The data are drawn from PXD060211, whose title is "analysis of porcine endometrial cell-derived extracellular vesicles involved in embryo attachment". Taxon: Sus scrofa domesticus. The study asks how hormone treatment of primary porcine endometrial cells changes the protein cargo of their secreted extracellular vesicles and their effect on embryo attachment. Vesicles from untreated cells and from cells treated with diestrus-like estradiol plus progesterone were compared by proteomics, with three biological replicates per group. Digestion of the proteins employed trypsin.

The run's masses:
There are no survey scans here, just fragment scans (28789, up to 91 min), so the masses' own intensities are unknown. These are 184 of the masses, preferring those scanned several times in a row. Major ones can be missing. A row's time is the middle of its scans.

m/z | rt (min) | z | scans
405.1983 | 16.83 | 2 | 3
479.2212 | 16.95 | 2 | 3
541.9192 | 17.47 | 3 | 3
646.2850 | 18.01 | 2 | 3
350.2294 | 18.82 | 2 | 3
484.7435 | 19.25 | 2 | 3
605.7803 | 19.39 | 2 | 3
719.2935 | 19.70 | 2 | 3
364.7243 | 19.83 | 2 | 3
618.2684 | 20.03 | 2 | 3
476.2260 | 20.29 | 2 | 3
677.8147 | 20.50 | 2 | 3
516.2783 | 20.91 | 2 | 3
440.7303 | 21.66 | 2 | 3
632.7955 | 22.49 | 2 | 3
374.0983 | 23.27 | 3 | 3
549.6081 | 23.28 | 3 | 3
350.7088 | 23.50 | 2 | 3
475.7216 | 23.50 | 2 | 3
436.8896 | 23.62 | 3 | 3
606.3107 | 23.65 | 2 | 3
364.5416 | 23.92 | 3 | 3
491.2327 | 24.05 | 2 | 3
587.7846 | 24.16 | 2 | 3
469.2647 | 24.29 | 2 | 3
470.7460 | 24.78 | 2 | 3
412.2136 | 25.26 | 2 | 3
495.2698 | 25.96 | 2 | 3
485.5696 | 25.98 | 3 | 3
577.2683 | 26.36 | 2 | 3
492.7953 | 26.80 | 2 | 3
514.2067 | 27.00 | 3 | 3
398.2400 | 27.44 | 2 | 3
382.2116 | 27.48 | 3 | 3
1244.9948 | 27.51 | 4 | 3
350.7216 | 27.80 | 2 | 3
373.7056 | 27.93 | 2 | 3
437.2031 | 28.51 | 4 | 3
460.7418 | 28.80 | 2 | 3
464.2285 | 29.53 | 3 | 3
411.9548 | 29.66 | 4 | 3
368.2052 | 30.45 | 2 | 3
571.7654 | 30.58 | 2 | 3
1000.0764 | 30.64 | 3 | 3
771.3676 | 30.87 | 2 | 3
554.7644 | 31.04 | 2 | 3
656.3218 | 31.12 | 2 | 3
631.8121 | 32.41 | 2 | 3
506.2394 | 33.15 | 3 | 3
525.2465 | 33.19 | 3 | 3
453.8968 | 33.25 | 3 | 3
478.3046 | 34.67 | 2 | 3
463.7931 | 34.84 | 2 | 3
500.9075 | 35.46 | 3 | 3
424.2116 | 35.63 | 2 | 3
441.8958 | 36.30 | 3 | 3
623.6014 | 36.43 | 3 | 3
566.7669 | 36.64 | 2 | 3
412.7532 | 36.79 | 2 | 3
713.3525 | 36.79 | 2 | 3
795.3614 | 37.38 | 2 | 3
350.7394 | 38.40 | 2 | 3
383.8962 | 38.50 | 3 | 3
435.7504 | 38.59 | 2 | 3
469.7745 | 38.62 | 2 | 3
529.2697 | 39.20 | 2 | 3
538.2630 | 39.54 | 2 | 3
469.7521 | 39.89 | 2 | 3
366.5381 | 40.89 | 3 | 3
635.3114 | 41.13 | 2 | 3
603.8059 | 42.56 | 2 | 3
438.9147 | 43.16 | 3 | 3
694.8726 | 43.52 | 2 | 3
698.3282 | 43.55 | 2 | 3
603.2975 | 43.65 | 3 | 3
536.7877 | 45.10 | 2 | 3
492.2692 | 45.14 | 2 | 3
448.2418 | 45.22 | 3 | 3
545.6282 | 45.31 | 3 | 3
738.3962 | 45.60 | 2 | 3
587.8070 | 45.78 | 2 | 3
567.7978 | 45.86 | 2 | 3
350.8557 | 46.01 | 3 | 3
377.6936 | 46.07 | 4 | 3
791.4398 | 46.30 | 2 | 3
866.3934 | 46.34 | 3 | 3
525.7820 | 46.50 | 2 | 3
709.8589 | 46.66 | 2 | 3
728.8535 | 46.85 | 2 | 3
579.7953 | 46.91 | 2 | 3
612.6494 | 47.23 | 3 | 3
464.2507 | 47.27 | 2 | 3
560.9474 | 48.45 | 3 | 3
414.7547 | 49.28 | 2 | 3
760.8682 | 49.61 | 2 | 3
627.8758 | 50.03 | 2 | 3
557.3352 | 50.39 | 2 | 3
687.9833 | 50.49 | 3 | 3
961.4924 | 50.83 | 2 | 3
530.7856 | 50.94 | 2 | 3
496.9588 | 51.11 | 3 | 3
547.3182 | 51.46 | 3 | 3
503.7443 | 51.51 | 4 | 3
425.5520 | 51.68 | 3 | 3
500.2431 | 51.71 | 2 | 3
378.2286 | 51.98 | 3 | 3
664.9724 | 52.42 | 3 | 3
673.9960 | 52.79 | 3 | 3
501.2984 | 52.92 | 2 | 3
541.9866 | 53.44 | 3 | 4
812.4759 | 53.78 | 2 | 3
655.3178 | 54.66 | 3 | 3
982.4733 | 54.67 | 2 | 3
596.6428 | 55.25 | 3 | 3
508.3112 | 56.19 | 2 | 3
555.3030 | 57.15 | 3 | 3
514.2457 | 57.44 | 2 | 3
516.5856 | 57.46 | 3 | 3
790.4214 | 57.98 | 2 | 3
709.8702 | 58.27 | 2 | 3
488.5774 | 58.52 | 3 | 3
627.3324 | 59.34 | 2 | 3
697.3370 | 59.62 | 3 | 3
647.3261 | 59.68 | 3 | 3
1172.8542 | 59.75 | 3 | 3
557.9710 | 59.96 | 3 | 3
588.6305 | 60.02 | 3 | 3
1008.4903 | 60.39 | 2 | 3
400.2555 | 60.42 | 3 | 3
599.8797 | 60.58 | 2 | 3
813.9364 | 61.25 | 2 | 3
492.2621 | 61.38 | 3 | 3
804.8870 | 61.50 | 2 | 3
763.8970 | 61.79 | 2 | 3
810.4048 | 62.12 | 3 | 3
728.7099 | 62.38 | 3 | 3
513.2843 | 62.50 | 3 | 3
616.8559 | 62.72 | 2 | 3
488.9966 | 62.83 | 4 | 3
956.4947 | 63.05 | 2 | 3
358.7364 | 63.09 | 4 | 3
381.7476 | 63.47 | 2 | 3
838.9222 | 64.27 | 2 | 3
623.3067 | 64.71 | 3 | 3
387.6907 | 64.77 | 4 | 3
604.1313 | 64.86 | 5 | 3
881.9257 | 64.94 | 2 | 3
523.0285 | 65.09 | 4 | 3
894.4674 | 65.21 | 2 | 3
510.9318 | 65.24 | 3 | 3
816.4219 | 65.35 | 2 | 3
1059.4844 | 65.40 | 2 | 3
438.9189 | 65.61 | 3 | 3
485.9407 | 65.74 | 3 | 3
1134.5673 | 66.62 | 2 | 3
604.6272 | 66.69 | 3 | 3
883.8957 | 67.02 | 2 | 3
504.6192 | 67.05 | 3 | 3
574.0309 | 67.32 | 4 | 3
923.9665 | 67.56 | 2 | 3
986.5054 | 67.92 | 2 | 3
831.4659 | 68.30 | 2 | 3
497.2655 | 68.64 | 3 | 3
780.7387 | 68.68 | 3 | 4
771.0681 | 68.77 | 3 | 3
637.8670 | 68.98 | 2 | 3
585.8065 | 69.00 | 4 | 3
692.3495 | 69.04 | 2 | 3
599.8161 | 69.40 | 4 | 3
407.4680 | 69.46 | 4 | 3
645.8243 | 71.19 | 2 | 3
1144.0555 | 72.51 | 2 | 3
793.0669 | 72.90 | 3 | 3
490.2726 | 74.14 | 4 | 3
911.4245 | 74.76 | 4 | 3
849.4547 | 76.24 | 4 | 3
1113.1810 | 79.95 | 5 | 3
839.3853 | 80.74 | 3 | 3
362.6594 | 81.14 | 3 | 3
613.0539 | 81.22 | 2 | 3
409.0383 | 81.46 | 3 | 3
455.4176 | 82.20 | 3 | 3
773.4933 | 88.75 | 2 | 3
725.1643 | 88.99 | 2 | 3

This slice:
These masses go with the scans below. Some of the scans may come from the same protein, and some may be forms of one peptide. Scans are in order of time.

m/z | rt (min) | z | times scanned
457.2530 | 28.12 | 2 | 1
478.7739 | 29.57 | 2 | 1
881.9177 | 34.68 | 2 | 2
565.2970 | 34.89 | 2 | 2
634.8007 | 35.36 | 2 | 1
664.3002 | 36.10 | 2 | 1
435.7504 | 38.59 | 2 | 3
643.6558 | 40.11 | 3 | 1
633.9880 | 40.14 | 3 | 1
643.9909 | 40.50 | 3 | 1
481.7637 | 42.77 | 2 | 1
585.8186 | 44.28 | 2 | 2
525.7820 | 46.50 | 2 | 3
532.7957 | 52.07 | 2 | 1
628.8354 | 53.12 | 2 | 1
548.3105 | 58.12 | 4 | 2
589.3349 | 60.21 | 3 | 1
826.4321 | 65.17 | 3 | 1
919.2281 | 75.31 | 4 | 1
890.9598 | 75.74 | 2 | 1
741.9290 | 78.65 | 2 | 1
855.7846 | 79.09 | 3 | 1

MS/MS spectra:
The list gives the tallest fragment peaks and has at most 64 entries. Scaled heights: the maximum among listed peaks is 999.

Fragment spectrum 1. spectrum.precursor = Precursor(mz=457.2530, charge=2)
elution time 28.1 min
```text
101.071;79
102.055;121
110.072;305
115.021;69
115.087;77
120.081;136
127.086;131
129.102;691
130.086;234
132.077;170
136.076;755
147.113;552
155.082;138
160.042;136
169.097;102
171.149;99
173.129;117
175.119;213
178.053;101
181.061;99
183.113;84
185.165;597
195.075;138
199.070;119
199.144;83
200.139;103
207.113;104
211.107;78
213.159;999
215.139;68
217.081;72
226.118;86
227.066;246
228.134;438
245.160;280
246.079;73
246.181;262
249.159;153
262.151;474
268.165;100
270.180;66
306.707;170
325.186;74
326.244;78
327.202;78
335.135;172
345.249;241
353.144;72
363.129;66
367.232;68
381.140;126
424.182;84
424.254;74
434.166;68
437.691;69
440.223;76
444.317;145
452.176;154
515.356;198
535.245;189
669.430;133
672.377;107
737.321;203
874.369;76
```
Annotated peaks: a1 at 102.055 | y1-H2O at 129.102 | y1-NH3 at 130.086 | y1 at 147.113 | a2 at 217.081 | int. GPA at 226.118 | b2-H2O at 227.066 | y2 at 246.181 | int. PAV at 268.165 | int. AVV at 270.180 | y6++ at 306.707 | int. GPAV at 325.186 | y3 at 345.249 | int. PAVV at 367.232 | b4-H2O at 381.140 | y4 at 444.317 | b5-H2O at 452.176 | y5 at 515.356 | y7 at 669.430
Candidate: EDGPAVVVK [0.99]

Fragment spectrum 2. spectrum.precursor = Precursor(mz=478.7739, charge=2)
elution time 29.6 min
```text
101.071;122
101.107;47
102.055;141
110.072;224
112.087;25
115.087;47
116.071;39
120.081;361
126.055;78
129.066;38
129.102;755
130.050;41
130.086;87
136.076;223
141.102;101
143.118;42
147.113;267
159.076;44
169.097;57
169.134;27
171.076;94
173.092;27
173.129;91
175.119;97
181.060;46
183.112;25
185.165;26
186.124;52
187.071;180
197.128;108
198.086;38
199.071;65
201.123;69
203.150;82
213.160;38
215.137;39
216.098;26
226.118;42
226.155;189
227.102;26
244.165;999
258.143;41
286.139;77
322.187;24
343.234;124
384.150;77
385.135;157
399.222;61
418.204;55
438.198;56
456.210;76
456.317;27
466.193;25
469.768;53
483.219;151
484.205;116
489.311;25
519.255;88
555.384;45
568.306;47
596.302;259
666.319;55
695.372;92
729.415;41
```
Annotated peaks: a1 at 101.071 | imm(K) at 101.107 | imm(E) at 102.055 | y1-H2O at 129.102 | y1-NH3 at 130.086 | y1 at 147.113 | b2-H2O at 198.086 | b2-NH3 at 199.071 | b2 at 216.098 | y2-H2O at 226.155 | y2 at 244.165 | int. GEV at 286.139 | y3 at 343.234 | b4-H2O at 384.150 | b4-NH3 at 385.135 | int. GEVL at 399.222 | y4 at 456.317 | p-H2O++ at 469.768 | b5-H2O at 483.219 | b5-NH3 at 484.205 | y5 at 555.384 | b6-H2O at 596.302 | b7-H2O at 695.372
Candidate: QSGEVLVPK [0.99]

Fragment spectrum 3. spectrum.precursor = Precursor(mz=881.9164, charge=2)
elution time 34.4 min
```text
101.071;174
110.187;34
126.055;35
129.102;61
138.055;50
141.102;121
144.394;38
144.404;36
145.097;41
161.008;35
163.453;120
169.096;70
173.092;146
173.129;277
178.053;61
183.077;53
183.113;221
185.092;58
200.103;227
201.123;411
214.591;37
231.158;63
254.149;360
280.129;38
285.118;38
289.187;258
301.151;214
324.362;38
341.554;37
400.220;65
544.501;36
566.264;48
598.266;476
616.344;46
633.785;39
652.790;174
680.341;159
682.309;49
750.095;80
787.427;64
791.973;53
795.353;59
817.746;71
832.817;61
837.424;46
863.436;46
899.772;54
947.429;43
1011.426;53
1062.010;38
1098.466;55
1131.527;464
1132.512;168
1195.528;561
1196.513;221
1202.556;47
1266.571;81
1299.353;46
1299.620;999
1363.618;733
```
Annotated peaks: imm(Q) at 101.071 | int. PA-CO at 141.102 | int. TA-CO at 145.097 | int. PA at 169.096 | int. TA at 173.092 | a2 at 173.129 | b2-H2O at 183.113 | int. PS at 185.092 | int. AQ at 200.103 | b2 at 201.123 | b3-H2O at 254.149 | int. TAQ at 301.151 | b4 at 400.220 | y11-CH4SO++ at 566.264 | y11++ at 598.266 | y6-CH4SO at 616.344 | y12++ at 633.785 | y6 at 680.341 | y13++ at 682.309 | y7 at 795.353 | y9 at 1011.426 | y10 at 1098.466 | y11-CH4SO at 1131.527 | y11 at 1195.528 | y12-CH4SO at 1202.556 | y12 at 1266.571 | y13-CH4SO at 1299.620 | y13 at 1363.618
Candidate: VTAQPAPSSEDLSM[Oxidation]ASR [0.99]

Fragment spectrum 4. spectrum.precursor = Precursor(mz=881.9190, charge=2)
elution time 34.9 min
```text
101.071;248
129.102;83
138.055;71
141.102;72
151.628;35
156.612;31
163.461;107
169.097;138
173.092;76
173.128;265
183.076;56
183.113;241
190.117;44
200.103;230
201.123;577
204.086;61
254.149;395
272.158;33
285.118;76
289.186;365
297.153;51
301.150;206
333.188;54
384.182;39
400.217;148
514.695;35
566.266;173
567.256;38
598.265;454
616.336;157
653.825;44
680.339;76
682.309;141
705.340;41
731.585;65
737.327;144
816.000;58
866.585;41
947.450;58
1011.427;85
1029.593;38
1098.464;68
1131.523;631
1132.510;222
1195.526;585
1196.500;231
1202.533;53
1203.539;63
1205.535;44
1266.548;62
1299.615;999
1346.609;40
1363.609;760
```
The same precursor as scan 3. Shared peaks include that scan's y6, y9, y10, y11, y11++, y12, y13 and y13++.
Annotated peaks: imm(Q) at 101.071 | int. PA-CO at 141.102 | int. PA at 169.097 | int. TA at 173.092 | a2 at 173.128 | b2-H2O at 183.113 | int. AQ at 200.103 | b2 at 201.123 | b3-H2O at 254.149 | b3 at 272.158 | int. AQP at 297.153 | int. TAQ at 301.150 | y3 at 333.188 | b4 at 400.217 | y11-CH4SO++ at 566.266 | y5 at 567.256 | y11++ at 598.265 | y6-CH4SO at 616.336 | y6 at 680.339 | y13++ at 682.309 | y14-H2O++ at 737.327 | y9 at 1011.427 | y10 at 1098.464 | y11-CH4SO at 1131.523 | y11 at 1195.526 | y12 at 1266.548 | y13-CH4SO at 1299.615 | y13-NH3 at 1346.609 | y13 at 1363.609
Candidate: VTAQPAPSSEDLSM[Oxidation]ASR [0.99]

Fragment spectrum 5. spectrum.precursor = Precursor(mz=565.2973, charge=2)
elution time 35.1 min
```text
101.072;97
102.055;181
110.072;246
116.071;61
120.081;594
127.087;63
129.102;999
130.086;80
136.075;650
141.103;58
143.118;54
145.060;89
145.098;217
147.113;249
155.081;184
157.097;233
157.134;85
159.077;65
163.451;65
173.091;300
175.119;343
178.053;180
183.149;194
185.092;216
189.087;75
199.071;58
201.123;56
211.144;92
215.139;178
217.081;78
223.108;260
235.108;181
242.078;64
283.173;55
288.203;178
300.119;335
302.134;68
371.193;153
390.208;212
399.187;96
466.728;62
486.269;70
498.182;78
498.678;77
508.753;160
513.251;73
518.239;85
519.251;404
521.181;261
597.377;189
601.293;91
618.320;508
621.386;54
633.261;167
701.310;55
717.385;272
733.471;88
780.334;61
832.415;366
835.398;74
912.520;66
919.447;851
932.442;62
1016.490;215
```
Annotated peaks: imm(E) at 102.055 | y1 at 175.119 | a2 at 183.149 | b2 at 211.144 | int. PSD at 300.119 | int. SDV at 302.134 | y4 at 390.208 | int. PSDV at 399.187 | y10++ at 508.753 | y5 at 519.251 | y6-NH3 at 601.293 | y6 at 618.320 | y7 at 717.385 | y8 at 832.415 | y9 at 919.447 | y10 at 1016.490
Candidate: LPSDVVEGSAR [0.99]

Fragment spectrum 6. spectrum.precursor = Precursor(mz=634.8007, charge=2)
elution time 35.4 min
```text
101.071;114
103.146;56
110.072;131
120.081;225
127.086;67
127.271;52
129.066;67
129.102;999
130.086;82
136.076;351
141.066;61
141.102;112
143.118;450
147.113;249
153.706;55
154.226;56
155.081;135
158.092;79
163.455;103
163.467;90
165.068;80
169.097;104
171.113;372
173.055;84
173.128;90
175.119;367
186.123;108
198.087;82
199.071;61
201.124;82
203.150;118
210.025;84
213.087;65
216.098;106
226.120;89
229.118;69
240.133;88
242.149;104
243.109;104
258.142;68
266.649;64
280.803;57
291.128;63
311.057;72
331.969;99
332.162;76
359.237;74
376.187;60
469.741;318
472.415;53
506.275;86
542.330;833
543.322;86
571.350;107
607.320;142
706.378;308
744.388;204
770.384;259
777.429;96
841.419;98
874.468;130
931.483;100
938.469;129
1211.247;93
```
Annotated peaks: imm(Y) at 136.076 | y1-NH3 at 158.092 | b2 at 173.055 | y1 at 175.119 | int. PAY at 332.162 | y3 at 359.237 | y8++ at 469.741 | y4 at 506.275 | y5-CH4SO at 543.322 | y5 at 607.320 | y6 at 770.384 | y7 at 841.419 | y8 at 938.469
Candidate: GDTGPAYTM[Oxidation]AIR [0.99]

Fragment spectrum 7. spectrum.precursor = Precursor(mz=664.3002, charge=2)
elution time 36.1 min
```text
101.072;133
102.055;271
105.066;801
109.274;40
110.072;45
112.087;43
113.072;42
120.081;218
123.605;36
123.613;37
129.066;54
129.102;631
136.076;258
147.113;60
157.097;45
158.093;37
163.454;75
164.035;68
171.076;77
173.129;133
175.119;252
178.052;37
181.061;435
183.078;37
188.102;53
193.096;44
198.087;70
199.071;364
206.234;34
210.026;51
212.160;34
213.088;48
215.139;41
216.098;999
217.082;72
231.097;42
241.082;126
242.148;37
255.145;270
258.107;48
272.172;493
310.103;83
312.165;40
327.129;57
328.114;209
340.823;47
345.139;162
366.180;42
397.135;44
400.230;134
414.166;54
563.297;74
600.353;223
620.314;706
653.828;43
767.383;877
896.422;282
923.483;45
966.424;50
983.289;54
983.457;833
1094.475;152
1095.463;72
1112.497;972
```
Annotated peaks: imm(Q) at 101.072 | imm(E) at 102.055 | imm(R-NH3) at 112.087 | imm(F) at 120.081 | imm(Y) at 136.076 | y1-NH3 at 158.093 | y1 at 175.119 | a2 at 188.102 | b2-H2O at 198.087 | b2-NH3 at 199.071 | b2 at 216.098 | int. ES at 217.082 | y2-NH3 at 255.145 | int. QE at 258.107 | y2 at 272.172 | b3-H2O at 327.129 | b3-NH3 at 328.114 | b3 at 345.139 | y3 at 400.230 | y4 at 563.297 | y5 at 620.314 | y6 at 767.383 | y7 at 896.422 | y8-NH3 at 966.424 | y8 at 983.457 | y9 at 1112.497
Candidate: SQESEFGYQPR [0.99]

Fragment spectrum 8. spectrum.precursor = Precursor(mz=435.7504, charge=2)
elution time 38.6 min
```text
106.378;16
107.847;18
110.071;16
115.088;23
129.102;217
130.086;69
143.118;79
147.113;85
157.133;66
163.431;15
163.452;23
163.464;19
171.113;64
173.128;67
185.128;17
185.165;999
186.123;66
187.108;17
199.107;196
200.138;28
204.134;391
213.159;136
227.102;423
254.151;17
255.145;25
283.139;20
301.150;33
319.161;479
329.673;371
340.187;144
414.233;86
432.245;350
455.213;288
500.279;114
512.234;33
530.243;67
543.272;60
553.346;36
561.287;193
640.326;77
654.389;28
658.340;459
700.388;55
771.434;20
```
Annotated peaks: none
Candidate: none found

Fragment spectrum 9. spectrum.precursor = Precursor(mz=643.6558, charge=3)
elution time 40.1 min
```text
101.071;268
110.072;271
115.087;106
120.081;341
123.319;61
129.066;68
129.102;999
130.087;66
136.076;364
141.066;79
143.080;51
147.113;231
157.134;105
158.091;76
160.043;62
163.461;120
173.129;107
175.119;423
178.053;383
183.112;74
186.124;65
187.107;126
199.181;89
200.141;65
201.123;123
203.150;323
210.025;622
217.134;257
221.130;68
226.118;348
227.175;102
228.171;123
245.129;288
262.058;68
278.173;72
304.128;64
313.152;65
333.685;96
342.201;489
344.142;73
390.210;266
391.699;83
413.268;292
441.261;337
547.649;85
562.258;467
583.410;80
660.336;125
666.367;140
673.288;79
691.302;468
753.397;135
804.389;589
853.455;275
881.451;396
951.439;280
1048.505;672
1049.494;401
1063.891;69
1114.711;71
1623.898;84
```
Annotated peaks: imm(Q) at 101.071 | imm(F) at 120.081 | a2 at 158.091 | y1 at 175.119 | b4++ at 221.130 | int. PQS at 313.152 | b6++ at 333.685 | y3 at 390.210 | b4 at 441.261 | y5 at 562.258 | b6 at 666.367 | y6-H2O at 673.288 | y6 at 691.302 | b7 at 753.397 | y7 at 804.389 | b8 at 881.451 | y8 at 951.439 | y9 at 1048.505
Candidate: ANRVPQSQPFLEGDNTR [0.99]

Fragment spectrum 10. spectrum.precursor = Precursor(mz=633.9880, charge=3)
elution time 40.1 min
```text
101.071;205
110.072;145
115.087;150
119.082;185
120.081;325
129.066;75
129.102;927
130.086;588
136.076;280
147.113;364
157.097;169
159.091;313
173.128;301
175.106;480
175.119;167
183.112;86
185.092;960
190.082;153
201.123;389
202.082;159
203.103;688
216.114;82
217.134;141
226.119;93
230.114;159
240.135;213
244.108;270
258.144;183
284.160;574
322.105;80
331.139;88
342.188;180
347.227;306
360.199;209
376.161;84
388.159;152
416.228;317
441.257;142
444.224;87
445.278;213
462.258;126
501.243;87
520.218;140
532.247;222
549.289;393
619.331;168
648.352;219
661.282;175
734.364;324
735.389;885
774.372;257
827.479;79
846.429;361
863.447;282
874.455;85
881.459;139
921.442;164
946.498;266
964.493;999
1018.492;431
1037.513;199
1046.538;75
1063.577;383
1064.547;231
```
Annotated peaks: imm(Q) at 101.071 | imm(F) at 120.081 | y1 at 175.119 | b3 at 342.188 | y3 at 360.199 | b4 at 441.257 | y9-NH3++ at 501.243 | y5 at 532.247 | b6-H2O at 648.352 | b7-H2O at 735.389 | y7 at 774.372 | b8-H2O at 863.447 | b8 at 881.459 | y8 at 921.442 | y9 at 1018.492
Candidate: ANRVPQSQPFLEGDNAR selected as M+1 [0.99]

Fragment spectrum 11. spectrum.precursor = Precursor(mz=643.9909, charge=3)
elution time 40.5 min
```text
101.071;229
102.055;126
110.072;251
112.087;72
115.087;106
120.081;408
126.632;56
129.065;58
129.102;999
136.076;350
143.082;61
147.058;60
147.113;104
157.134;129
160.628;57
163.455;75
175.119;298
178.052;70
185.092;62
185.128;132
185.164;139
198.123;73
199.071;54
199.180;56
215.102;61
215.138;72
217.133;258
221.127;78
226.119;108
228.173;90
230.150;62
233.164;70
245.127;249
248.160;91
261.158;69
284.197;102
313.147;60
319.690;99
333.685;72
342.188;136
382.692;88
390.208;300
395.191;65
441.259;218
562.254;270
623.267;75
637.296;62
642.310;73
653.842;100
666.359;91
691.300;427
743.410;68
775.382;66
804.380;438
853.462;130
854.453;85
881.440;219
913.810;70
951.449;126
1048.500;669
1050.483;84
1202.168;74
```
Annotated peaks: imm(Q) at 101.071 | imm(E) at 102.055 | imm(R-NH3) at 112.087 | imm(F) at 120.081 | y1 at 175.119 | int. PQS at 313.147 | b6++ at 333.685 | b3 at 342.188 | y3 at 390.208 | b4 at 441.259 | y5 at 562.254 | b6 at 666.359 | y6 at 691.300 | y7 at 804.380 | y8 at 951.449 | y9 at 1048.500
Candidate: ANRVPQSQPFLEGDNTR selected as M+1 [0.99]

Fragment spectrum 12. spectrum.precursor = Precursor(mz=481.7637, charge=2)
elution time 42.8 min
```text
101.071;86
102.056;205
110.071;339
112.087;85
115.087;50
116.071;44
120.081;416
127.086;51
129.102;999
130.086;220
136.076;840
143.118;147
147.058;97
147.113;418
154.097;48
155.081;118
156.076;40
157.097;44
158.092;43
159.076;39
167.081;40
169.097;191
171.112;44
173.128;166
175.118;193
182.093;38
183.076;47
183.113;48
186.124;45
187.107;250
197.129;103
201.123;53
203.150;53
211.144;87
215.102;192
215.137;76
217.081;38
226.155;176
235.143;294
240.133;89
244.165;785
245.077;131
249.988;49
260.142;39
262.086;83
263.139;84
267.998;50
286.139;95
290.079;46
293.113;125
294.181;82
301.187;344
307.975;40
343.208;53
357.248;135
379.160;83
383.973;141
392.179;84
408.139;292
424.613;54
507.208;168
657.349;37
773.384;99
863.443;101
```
Annotated peaks: imm(E) at 102.056 | y1-H2O at 129.102 | y1-NH3 at 130.086 | imm(Y) at 136.076 | y1 at 147.113 | a2 at 187.107 | b2 at 215.102 | y2-H2O at 226.155 | y2 at 244.165 | y3 at 357.248 | int. EYV at 392.179 | int. DEY at 408.139 | b4 at 507.208 | y7 at 863.443
Candidate: VDEYVLPK [0.99]

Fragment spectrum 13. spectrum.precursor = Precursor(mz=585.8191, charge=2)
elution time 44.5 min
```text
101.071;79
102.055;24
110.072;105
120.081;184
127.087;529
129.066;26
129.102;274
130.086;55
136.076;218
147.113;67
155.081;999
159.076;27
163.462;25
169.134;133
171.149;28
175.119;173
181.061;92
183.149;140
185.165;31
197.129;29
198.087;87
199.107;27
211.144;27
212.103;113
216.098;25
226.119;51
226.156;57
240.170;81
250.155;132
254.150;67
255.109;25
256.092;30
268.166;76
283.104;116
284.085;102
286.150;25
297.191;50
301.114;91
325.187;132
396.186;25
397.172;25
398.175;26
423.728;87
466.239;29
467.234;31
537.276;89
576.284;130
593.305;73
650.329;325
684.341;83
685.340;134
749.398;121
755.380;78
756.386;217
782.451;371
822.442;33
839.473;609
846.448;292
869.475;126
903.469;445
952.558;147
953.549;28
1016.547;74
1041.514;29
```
Annotated peaks: a2 at 127.087 | b2 at 155.081 | int. SA at 159.076 | int. PV-CO at 169.134 | y1 at 175.119 | int. PI-CO at 183.149 | int. PV at 197.129 | int. GSA-H2O at 198.087 | int. PI at 211.144 | int. GSA at 216.098 | a3 at 240.170 | b3-H2O at 250.155 | int. GPV at 254.150 | b3 at 268.166 | a4 at 297.191 | b4 at 325.187 | y8++ at 423.728 | y5-NH3 at 576.284 | y5 at 593.305 | y6 at 650.329 | y7 at 749.398 | y8-CH4SO at 782.451 | y9-CH4SO at 839.473 | y8 at 846.448 | y9 at 903.469 | y10-CH4SO at 952.558 | y10 at 1016.547
Candidate: GPIGPVGSAM[Oxidation]LR [0.99]

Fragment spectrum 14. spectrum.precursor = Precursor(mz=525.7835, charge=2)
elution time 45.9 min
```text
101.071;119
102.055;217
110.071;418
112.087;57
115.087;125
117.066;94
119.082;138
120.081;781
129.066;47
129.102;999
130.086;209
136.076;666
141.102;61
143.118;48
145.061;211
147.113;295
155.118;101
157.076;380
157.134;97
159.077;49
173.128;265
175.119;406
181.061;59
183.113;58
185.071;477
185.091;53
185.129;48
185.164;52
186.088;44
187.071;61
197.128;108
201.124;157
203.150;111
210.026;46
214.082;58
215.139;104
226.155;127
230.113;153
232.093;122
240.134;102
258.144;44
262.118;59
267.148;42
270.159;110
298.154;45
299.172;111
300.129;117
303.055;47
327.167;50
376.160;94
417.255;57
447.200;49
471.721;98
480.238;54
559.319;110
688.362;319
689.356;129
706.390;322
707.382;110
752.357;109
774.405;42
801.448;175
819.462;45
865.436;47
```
Annotated peaks: a2 at 117.066 | imm(F) at 120.081 | y1-H2O at 129.102 | y1-NH3 at 130.086 | b2 at 145.061 | y1 at 147.113 | b3-H2O at 214.082 | b3 at 232.093 | int. GSL-H2O at 240.134 | int. GSL at 258.144 | int. NAI at 299.172 | int. NNA at 300.129 | b4-H2O at 327.167 | int. FNN at 376.160 | int. FNNA at 447.200 | y5 at 559.319 | y6-NH3 at 689.356 | y6 at 706.390
Candidate: SGSLFNNAIK [0.99]

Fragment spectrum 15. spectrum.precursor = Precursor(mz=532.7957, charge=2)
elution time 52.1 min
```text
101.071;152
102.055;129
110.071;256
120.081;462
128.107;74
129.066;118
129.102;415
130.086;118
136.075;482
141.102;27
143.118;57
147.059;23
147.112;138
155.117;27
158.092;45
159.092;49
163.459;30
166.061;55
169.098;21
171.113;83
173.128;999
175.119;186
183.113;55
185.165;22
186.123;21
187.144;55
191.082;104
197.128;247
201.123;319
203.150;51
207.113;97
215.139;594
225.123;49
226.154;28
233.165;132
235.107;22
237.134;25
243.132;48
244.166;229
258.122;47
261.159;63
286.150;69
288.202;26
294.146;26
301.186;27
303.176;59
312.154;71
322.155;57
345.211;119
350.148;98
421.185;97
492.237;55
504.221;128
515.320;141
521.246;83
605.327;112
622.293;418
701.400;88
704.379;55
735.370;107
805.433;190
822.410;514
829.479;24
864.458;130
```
Annotated peaks: y1-H2O at 129.102 | y1-NH3 at 130.086 | imm(Y) at 136.075 | y1 at 147.112 | imm(W) at 159.092 | a2 at 173.128 | b2-H2O at 183.113 | b2 at 201.123 | y2-H2O at 226.154 | y2 at 244.166 | y3 at 345.211 | int. YWA at 421.185 | y5 at 515.320 | y6 at 701.400 | y7 at 864.458
Candidate: TVYWAVTPK [0.90]

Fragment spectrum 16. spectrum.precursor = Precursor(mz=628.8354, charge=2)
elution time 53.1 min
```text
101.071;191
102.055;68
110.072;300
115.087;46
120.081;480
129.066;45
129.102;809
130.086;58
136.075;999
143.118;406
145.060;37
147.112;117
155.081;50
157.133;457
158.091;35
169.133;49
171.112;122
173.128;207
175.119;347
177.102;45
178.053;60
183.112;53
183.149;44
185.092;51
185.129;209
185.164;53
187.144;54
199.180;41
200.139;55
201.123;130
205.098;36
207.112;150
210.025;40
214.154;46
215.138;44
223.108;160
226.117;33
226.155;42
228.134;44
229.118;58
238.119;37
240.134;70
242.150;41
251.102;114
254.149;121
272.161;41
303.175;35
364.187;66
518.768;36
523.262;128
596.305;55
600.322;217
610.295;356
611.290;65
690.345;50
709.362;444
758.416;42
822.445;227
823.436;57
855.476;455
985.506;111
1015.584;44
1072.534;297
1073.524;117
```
Annotated peaks: imm(Q) at 101.071 | imm(Y) at 136.075 | int. SG at 145.060 | a2 at 157.133 | y1-NH3 at 158.091 | int. IS-CO at 173.128 | y1 at 175.119 | int. IS-H2O at 183.112 | b2 at 185.129 | int. IS at 201.123 | int. SY-CO at 223.108 | int. SY at 251.102 | b3-H2O at 254.149 | b3 at 272.161 | y2 at 303.175 | int. ISY at 364.187 | y4 at 523.262 | y5 at 610.295 | y6 at 709.362 | y7 at 822.445 | y8 at 985.506 | y9 at 1072.534
Candidate: AISYLVSGYQR [0.99]

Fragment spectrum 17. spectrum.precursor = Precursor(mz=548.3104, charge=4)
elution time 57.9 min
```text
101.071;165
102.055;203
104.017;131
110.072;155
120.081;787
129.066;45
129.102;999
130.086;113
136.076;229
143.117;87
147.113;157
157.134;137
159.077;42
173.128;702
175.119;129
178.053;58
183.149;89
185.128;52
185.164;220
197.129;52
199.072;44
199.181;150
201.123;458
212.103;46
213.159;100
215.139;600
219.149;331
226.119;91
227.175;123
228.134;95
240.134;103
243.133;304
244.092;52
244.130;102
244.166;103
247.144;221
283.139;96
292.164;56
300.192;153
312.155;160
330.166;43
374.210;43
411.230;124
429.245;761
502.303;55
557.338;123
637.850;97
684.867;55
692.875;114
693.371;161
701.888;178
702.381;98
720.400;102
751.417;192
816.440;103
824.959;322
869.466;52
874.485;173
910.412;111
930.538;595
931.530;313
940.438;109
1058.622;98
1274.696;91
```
Annotated peaks: imm(Q) at 101.071 | imm(E) at 102.055 | imm(F) at 120.081 | y1-H2O at 129.102 | y1-NH3 at 130.086 | imm(Y) at 136.076 | y1 at 147.113 | int. SL-CO at 173.128 | int. LV-CO at 185.164 | int. SL at 201.123 | int. LV at 213.159 | a2 at 215.139 | int. VF-CO at 219.149 | int. VQ at 228.134 | b2 at 243.133 | int. DK at 244.130 | int. VF at 247.144 | int. PGQ at 283.139 | int. YK at 292.164 | int. SLV at 300.192 | b3-H2O at 312.155 | b3 at 330.166 | y4 at 429.245 | int. KPIY at 502.303 | y5 at 557.338 | y11++ at 637.850 | y12-H2O++ at 692.875 | y12-NH3++ at 693.371 | y12++ at 701.888 | y6 at 720.400 | y13++ at 751.417 | y14-NH3++ at 816.440 | y14++ at 824.959 | y15++ at 874.485 | y8 at 930.538 | y9 at 1058.622 | y11 at 1274.696
Candidate: IESLVFVQTDKPIYKPGQK [0.99]

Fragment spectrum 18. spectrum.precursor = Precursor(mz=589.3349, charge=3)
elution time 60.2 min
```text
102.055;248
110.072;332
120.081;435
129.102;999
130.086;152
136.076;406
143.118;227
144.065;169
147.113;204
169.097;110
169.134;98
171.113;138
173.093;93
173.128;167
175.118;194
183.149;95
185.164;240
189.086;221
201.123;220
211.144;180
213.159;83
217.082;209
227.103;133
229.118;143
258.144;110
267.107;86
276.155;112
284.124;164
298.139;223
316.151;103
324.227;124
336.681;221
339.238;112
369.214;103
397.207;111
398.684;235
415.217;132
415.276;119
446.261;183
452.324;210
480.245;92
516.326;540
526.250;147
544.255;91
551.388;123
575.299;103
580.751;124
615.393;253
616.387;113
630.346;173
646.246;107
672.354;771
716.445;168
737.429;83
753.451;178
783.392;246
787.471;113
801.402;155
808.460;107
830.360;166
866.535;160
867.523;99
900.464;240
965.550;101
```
Annotated peaks: imm(E) at 102.055 | y1-H2O at 129.102 | y1-NH3 at 130.086 | y1 at 147.113 | a2 at 189.086 | b2 at 217.082 | y2-H2O at 258.144 | y2 at 276.155 | int. PEG at 284.124 | b3-H2O at 298.139 | b3 at 316.151 | int. PLI at 324.227 | y6++ at 336.681 | int. KPL at 339.238 | b4-H2O at 397.207 | b4 at 415.217 | y4 at 446.261 | int. KPLI at 452.324 | int. PEGIE at 526.250 | y5 at 575.299 | y6 at 672.354 | b7 at 753.451 | y7-H2O at 783.392 | y7 at 801.402 | b8 at 866.535 | y8 at 900.464
Candidate: DTVVKPLIVEPEGIEK [0.99]

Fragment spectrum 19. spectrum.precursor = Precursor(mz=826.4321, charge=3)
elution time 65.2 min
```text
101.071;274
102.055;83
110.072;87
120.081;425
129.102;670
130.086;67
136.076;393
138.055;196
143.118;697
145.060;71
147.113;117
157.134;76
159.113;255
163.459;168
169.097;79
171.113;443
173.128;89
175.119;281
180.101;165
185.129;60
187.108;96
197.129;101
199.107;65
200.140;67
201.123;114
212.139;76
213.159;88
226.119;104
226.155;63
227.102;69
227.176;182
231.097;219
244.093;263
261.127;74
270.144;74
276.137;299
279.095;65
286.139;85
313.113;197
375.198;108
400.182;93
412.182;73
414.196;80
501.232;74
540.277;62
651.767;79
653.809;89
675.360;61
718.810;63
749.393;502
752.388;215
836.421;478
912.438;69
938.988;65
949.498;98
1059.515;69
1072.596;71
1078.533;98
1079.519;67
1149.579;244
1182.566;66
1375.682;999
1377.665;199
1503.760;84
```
Annotated peaks: imm(Q) at 101.071 | imm(E) at 102.055 | imm(Y) at 136.076 | a2 at 143.118 | int. SV-CO at 159.113 | int. SV-H2O at 169.097 | b2 at 171.113 | int. LS-CO at 173.128 | y1 at 175.119 | int. SV at 187.108 | int. PE-CO at 199.107 | int. LS at 201.123 | int. VL at 213.159 | int. PQ at 226.119 | int. KP at 226.155 | int. PE at 227.102 | int. LL at 227.176 | int. DQ at 244.093 | int. LM[Oxidation] at 261.127 | int. M[Oxidation]K at 276.137 | b3 at 286.139 | y6++ at 375.198 | int. SPQS at 400.182 | b4 at 414.196 | b5 at 501.232 | y6 at 749.393 | y13++ at 752.388 | y7 at 836.421 | y16++ at 938.988 | y8 at 949.498 | y9 at 1078.533 | y10 at 1149.579 | y12 at 1375.682 | y13 at 1503.760
Candidate: AVDQSVLLM[Oxidation]KPEAELSPQSVYR selected as M+1 [0.99]

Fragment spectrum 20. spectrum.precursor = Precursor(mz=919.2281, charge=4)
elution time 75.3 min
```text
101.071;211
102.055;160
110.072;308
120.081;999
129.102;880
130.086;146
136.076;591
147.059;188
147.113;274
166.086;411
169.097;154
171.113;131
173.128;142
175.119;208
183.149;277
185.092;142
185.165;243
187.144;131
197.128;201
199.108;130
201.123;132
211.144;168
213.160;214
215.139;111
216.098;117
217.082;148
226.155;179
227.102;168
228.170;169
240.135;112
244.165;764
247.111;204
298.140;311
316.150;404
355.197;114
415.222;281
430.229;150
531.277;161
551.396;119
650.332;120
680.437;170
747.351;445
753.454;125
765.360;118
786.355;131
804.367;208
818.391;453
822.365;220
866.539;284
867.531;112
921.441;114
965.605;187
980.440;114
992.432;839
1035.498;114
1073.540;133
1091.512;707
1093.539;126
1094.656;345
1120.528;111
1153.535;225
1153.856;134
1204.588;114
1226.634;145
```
Annotated peaks: imm(E) at 102.055 | imm(F) at 120.081 | y1-H2O at 129.102 | y1-NH3 at 130.086 | y1 at 147.113 | int. GI at 171.113 | int. TV-CO at 173.128 | int. PL-CO at 183.149 | int. IV-CO at 185.165 | int. TL-CO at 187.144 | int. TL-H2O at 197.128 | int. EP-CO at 199.108 | int. TV at 201.123 | int. PL at 211.144 | int. IV at 213.160 | int. TL at 215.139 | int. NT at 216.098 | b2 at 217.082 | y2-H2O at 226.155 | int. EP at 227.102 | int. VK at 228.170 | y2 at 244.165 | b3-H2O at 298.140 | b3 at 316.150 | y3-H2O at 355.197 | b4 at 415.222 | y4 at 430.229 | y5 at 531.277 | y7 at 747.351 | b7 at 753.454 | y8 at 818.391 | b8 at 866.539 | b9 at 965.605 | y9 at 992.432 | y10 at 1091.512 | b10 at 1094.656 | y11 at 1204.588 | b22-NH3++ at 1226.634
Candidate: DTVVKPLIVEPEGIEKEETFNTLVC[+71.0371]ASETGEPK selected as M+1 [0.85]; alternatively DTVVKPLIVEPEGIEKEETFN[+0.9840]TLVC[+71.0371]ASETGEPK [0.05]

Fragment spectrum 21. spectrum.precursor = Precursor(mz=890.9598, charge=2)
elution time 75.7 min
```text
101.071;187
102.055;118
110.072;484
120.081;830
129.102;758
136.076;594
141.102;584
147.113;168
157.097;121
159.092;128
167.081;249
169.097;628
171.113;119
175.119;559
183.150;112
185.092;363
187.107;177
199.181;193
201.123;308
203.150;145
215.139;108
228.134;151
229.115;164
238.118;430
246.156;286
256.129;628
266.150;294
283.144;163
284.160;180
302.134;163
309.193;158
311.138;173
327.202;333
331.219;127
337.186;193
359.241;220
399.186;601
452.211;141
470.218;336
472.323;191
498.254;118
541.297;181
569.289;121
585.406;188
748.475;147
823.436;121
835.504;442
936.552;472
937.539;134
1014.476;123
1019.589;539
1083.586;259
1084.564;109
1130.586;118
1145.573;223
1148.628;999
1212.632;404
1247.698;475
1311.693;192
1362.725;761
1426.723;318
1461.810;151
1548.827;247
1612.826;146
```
Annotated peaks: imm(E) at 102.055 | imm(Y) at 136.076 | a2 at 141.102 | int. PS-CO at 157.097 | int. PS-H2O at 167.081 | b2 at 169.097 | y1 at 175.119 | int. PS at 185.092 | int. SV at 187.107 | a3 at 228.134 | b3-H2O at 238.118 | y2 at 246.156 | b3 at 256.129 | int. PSV-H2O at 266.150 | int. PSV at 284.160 | int. SVD at 302.134 | b4-H2O at 337.186 | y3 at 359.241 | int. PSVD at 399.186 | b5-H2O at 452.211 | y4 at 472.323 | int. PSVDV at 498.254 | a6 at 541.297 | b6 at 569.289 | y5 at 585.406 | y6 at 748.475 | y7 at 835.504 | y8 at 936.552 | y9-CH4SO at 1019.589 | y9 at 1083.586 | y10-CH4SO at 1148.628 | y10 at 1212.632 | y11-CH4SO at 1247.698 | y11 at 1311.693 | y12-CH4SO at 1362.725 | y12 at 1426.723 | y14-CH4SO at 1548.827 | y14 at 1612.826
Candidate: APSVDVEM[Oxidation]TSYLLLAR [0.99]

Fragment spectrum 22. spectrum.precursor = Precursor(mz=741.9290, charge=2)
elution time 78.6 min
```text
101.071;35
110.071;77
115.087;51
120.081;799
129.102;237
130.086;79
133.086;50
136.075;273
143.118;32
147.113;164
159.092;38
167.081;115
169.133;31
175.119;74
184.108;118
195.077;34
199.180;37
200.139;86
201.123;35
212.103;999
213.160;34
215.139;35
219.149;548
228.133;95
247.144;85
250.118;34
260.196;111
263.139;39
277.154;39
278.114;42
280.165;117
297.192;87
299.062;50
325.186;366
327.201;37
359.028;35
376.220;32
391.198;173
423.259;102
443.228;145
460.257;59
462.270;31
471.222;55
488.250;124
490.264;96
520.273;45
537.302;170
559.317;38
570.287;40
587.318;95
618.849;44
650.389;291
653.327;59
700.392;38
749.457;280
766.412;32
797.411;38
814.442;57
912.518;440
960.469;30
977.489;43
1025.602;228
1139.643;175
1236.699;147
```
Annotated peaks: imm(F) at 120.081 | y1-H2O at 129.102 | y1-NH3 at 130.086 | imm(Y) at 136.075 | y1 at 147.113 | int. PN-CO at 184.108 | int. NI-CO at 200.139 | int. PN at 212.103 | int. VL at 213.160 | a2 at 219.149 | int. NI at 228.133 | b2 at 247.144 | int. NY-CO at 250.118 | y2 at 260.196 | int. YV at 263.139 | int. IY at 277.154 | int. NY at 278.114 | int. PNI at 325.186 | int. VLN at 327.201 | int. IYV at 376.220 | int. NIY at 391.198 | y3 at 423.259 | int. PNIY at 488.250 | int. NIYV at 490.264 | y4-NH3 at 520.273 | y4 at 537.302 | int. PNIYV at 587.318 | y10++ at 618.849 | y5 at 650.389 | y6 at 749.457 | y7 at 912.518 | y8 at 1025.602 | y9 at 1139.643 | y10 at 1236.699
Candidate: FVPNIYVLNYLK [0.90]

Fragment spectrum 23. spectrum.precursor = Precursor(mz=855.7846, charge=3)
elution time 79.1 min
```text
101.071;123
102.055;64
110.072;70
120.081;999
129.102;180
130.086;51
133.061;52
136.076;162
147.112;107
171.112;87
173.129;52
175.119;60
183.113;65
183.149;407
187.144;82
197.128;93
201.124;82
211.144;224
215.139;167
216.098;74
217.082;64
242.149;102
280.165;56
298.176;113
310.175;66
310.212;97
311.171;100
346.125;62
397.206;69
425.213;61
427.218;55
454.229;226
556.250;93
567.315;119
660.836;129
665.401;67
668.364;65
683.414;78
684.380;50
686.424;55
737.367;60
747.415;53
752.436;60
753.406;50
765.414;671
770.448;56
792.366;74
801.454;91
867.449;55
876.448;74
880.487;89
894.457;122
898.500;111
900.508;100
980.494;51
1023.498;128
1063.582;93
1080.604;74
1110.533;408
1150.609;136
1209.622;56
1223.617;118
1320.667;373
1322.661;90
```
Annotated peaks: imm(Q) at 101.071 | imm(E) at 102.055 | imm(F) at 120.081 | y1-H2O at 129.102 | y1-NH3 at 130.086 | imm(Y) at 136.076 | y1 at 147.112 | int. GL at 171.112 | int. LS-CO at 173.129 | int. LS-H2O at 183.113 | int. PL-CO at 183.149 | a2 at 187.144 | b2-H2O at 197.128 | int. LS at 201.124 | int. PL at 211.144 | b2 at 215.139 | int. SQ at 216.098 | int. SE at 217.082 | int. LQ at 242.149 | int. PLS-H2O at 280.165 | int. PLS at 298.176 | y2 at 310.175 | b3-H2O at 310.212 | int. SEE at 346.125 | y3 at 397.206 | int. PLSE at 427.218 | y4 at 454.229 | y5 at 567.315 | y12++ at 660.836 | b7-H2O at 665.401 | y6 at 668.364 | b7 at 683.414 | b8-H2O at 752.436 | b8-NH3 at 753.406 | y7 at 765.414 | b8 at 770.448 | y8-H2O at 876.448 | b9-H2O at 880.487 | y8 at 894.457 | b9 at 898.500 | y9 at 1023.498 | b11-H2O at 1080.604 | y10 at 1110.533 | y11 at 1223.617 | y12 at 1320.667
Candidate: LTLQGGLSQLSFPLSEEPTLGSYK [0.99]

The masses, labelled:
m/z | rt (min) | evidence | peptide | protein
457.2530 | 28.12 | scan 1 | EDGPAVVVK | Pregnancy zone protein-like (A0A8D1L7Y9)
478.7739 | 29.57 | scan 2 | QSGEVLVPK | C8H4orf19
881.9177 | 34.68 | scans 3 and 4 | VTAQPAPSSEDLSM[Oxidation]ASR | Pregnancy zone protein-like (A0A8D1L7Y9)
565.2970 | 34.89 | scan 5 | LPSDVVEGSAR | Pregnancy zone protein-like (A0A8D1L7Y9)
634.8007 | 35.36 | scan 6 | GDTGPAYTM[Oxidation]AIR | Pregnancy zone protein-like (A0A8D1L7Y9)
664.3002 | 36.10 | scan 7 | SQESEFGYQPR | Pregnancy zone protein-like (A0A8D1L7Y9)
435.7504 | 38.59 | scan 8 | unassigned | -
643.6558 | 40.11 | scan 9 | ANRVPQSQPFLEGDNTR | a variant or close relative of C8H4orf19
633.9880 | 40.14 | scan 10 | ANRVPQSQPFLEGDNAR selected as M+1 | C8H4orf19
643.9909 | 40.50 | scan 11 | ANRVPQSQPFLEGDNTR selected as M+1 | a variant or close relative of C8H4orf19
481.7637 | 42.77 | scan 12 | VDEYVLPK | Pregnancy zone protein-like (A0A8D1L7Y9)
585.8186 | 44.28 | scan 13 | GPIGPVGSAM[Oxidation]LR | Pregnancy zone protein-like (A0A8D1L7Y9)
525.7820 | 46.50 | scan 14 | SGSLFNNAIK | Pregnancy zone protein-like (A0A8D1L7Y9)
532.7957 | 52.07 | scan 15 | TVYWAVTPK | Pregnancy zone protein-like (A0A8D1L7Y9)
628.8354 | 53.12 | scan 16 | AISYLVSGYQR | Pregnancy zone protein-like (A0A8D1L7Y9)
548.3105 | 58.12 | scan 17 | IESLVFVQTDKPIYKPGQK | Pregnancy zone protein-like (A0A8D1L7Y9)
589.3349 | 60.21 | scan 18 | DTVVKPLIVEPEGIEK | Pregnancy zone protein-like (A0A8D1L7Y9)
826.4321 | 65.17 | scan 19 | AVDQSVLLM[Oxidation]KPEAELSPQSVYR selected as M+1 | Pregnancy zone protein-like (A0A8D1L7Y9)
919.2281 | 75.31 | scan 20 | DTVVKPLIVEPEGIEKEETFNTLVC[+71.0371]ASETGEPK selected as M+1 | Pregnancy zone protein-like (A0A8D1L7Y9)
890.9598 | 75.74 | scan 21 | APSVDVEM[Oxidation]TSYLLLAR | Pregnancy zone protein-like (A0A8D1L7Y9)
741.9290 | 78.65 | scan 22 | FVPNIYVLNYLK | Pregnancy zone protein-like (A0A8D1L7Y9)
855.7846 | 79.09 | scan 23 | LTLQGGLSQLSFPLSEEPTLGSYK | Pregnancy zone protein-like (A0A8D1L7Y9)

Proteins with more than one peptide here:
- Scans 1, 3, 4, 5, 6, 7, 12, 13, 14, 15, 16, 17, 18, 19, 20, 21, 22 and 23: 17 peptides of Pregnancy zone protein-like (A0A8D1L7Y9). These scans cover residues 122-140, 178-201, 218-225, 596-617, 711-743, 870-878, 912-944, 950-960, 995-1006, 1019-1029, 1098-1107 and 1203-1246 of its 1490 residues.
- Scans 2, 9, 10 and 11: 3 peptides of Uncharacterized protein (C8H4orf19, A0A8D1QDI3) or of its close relatives.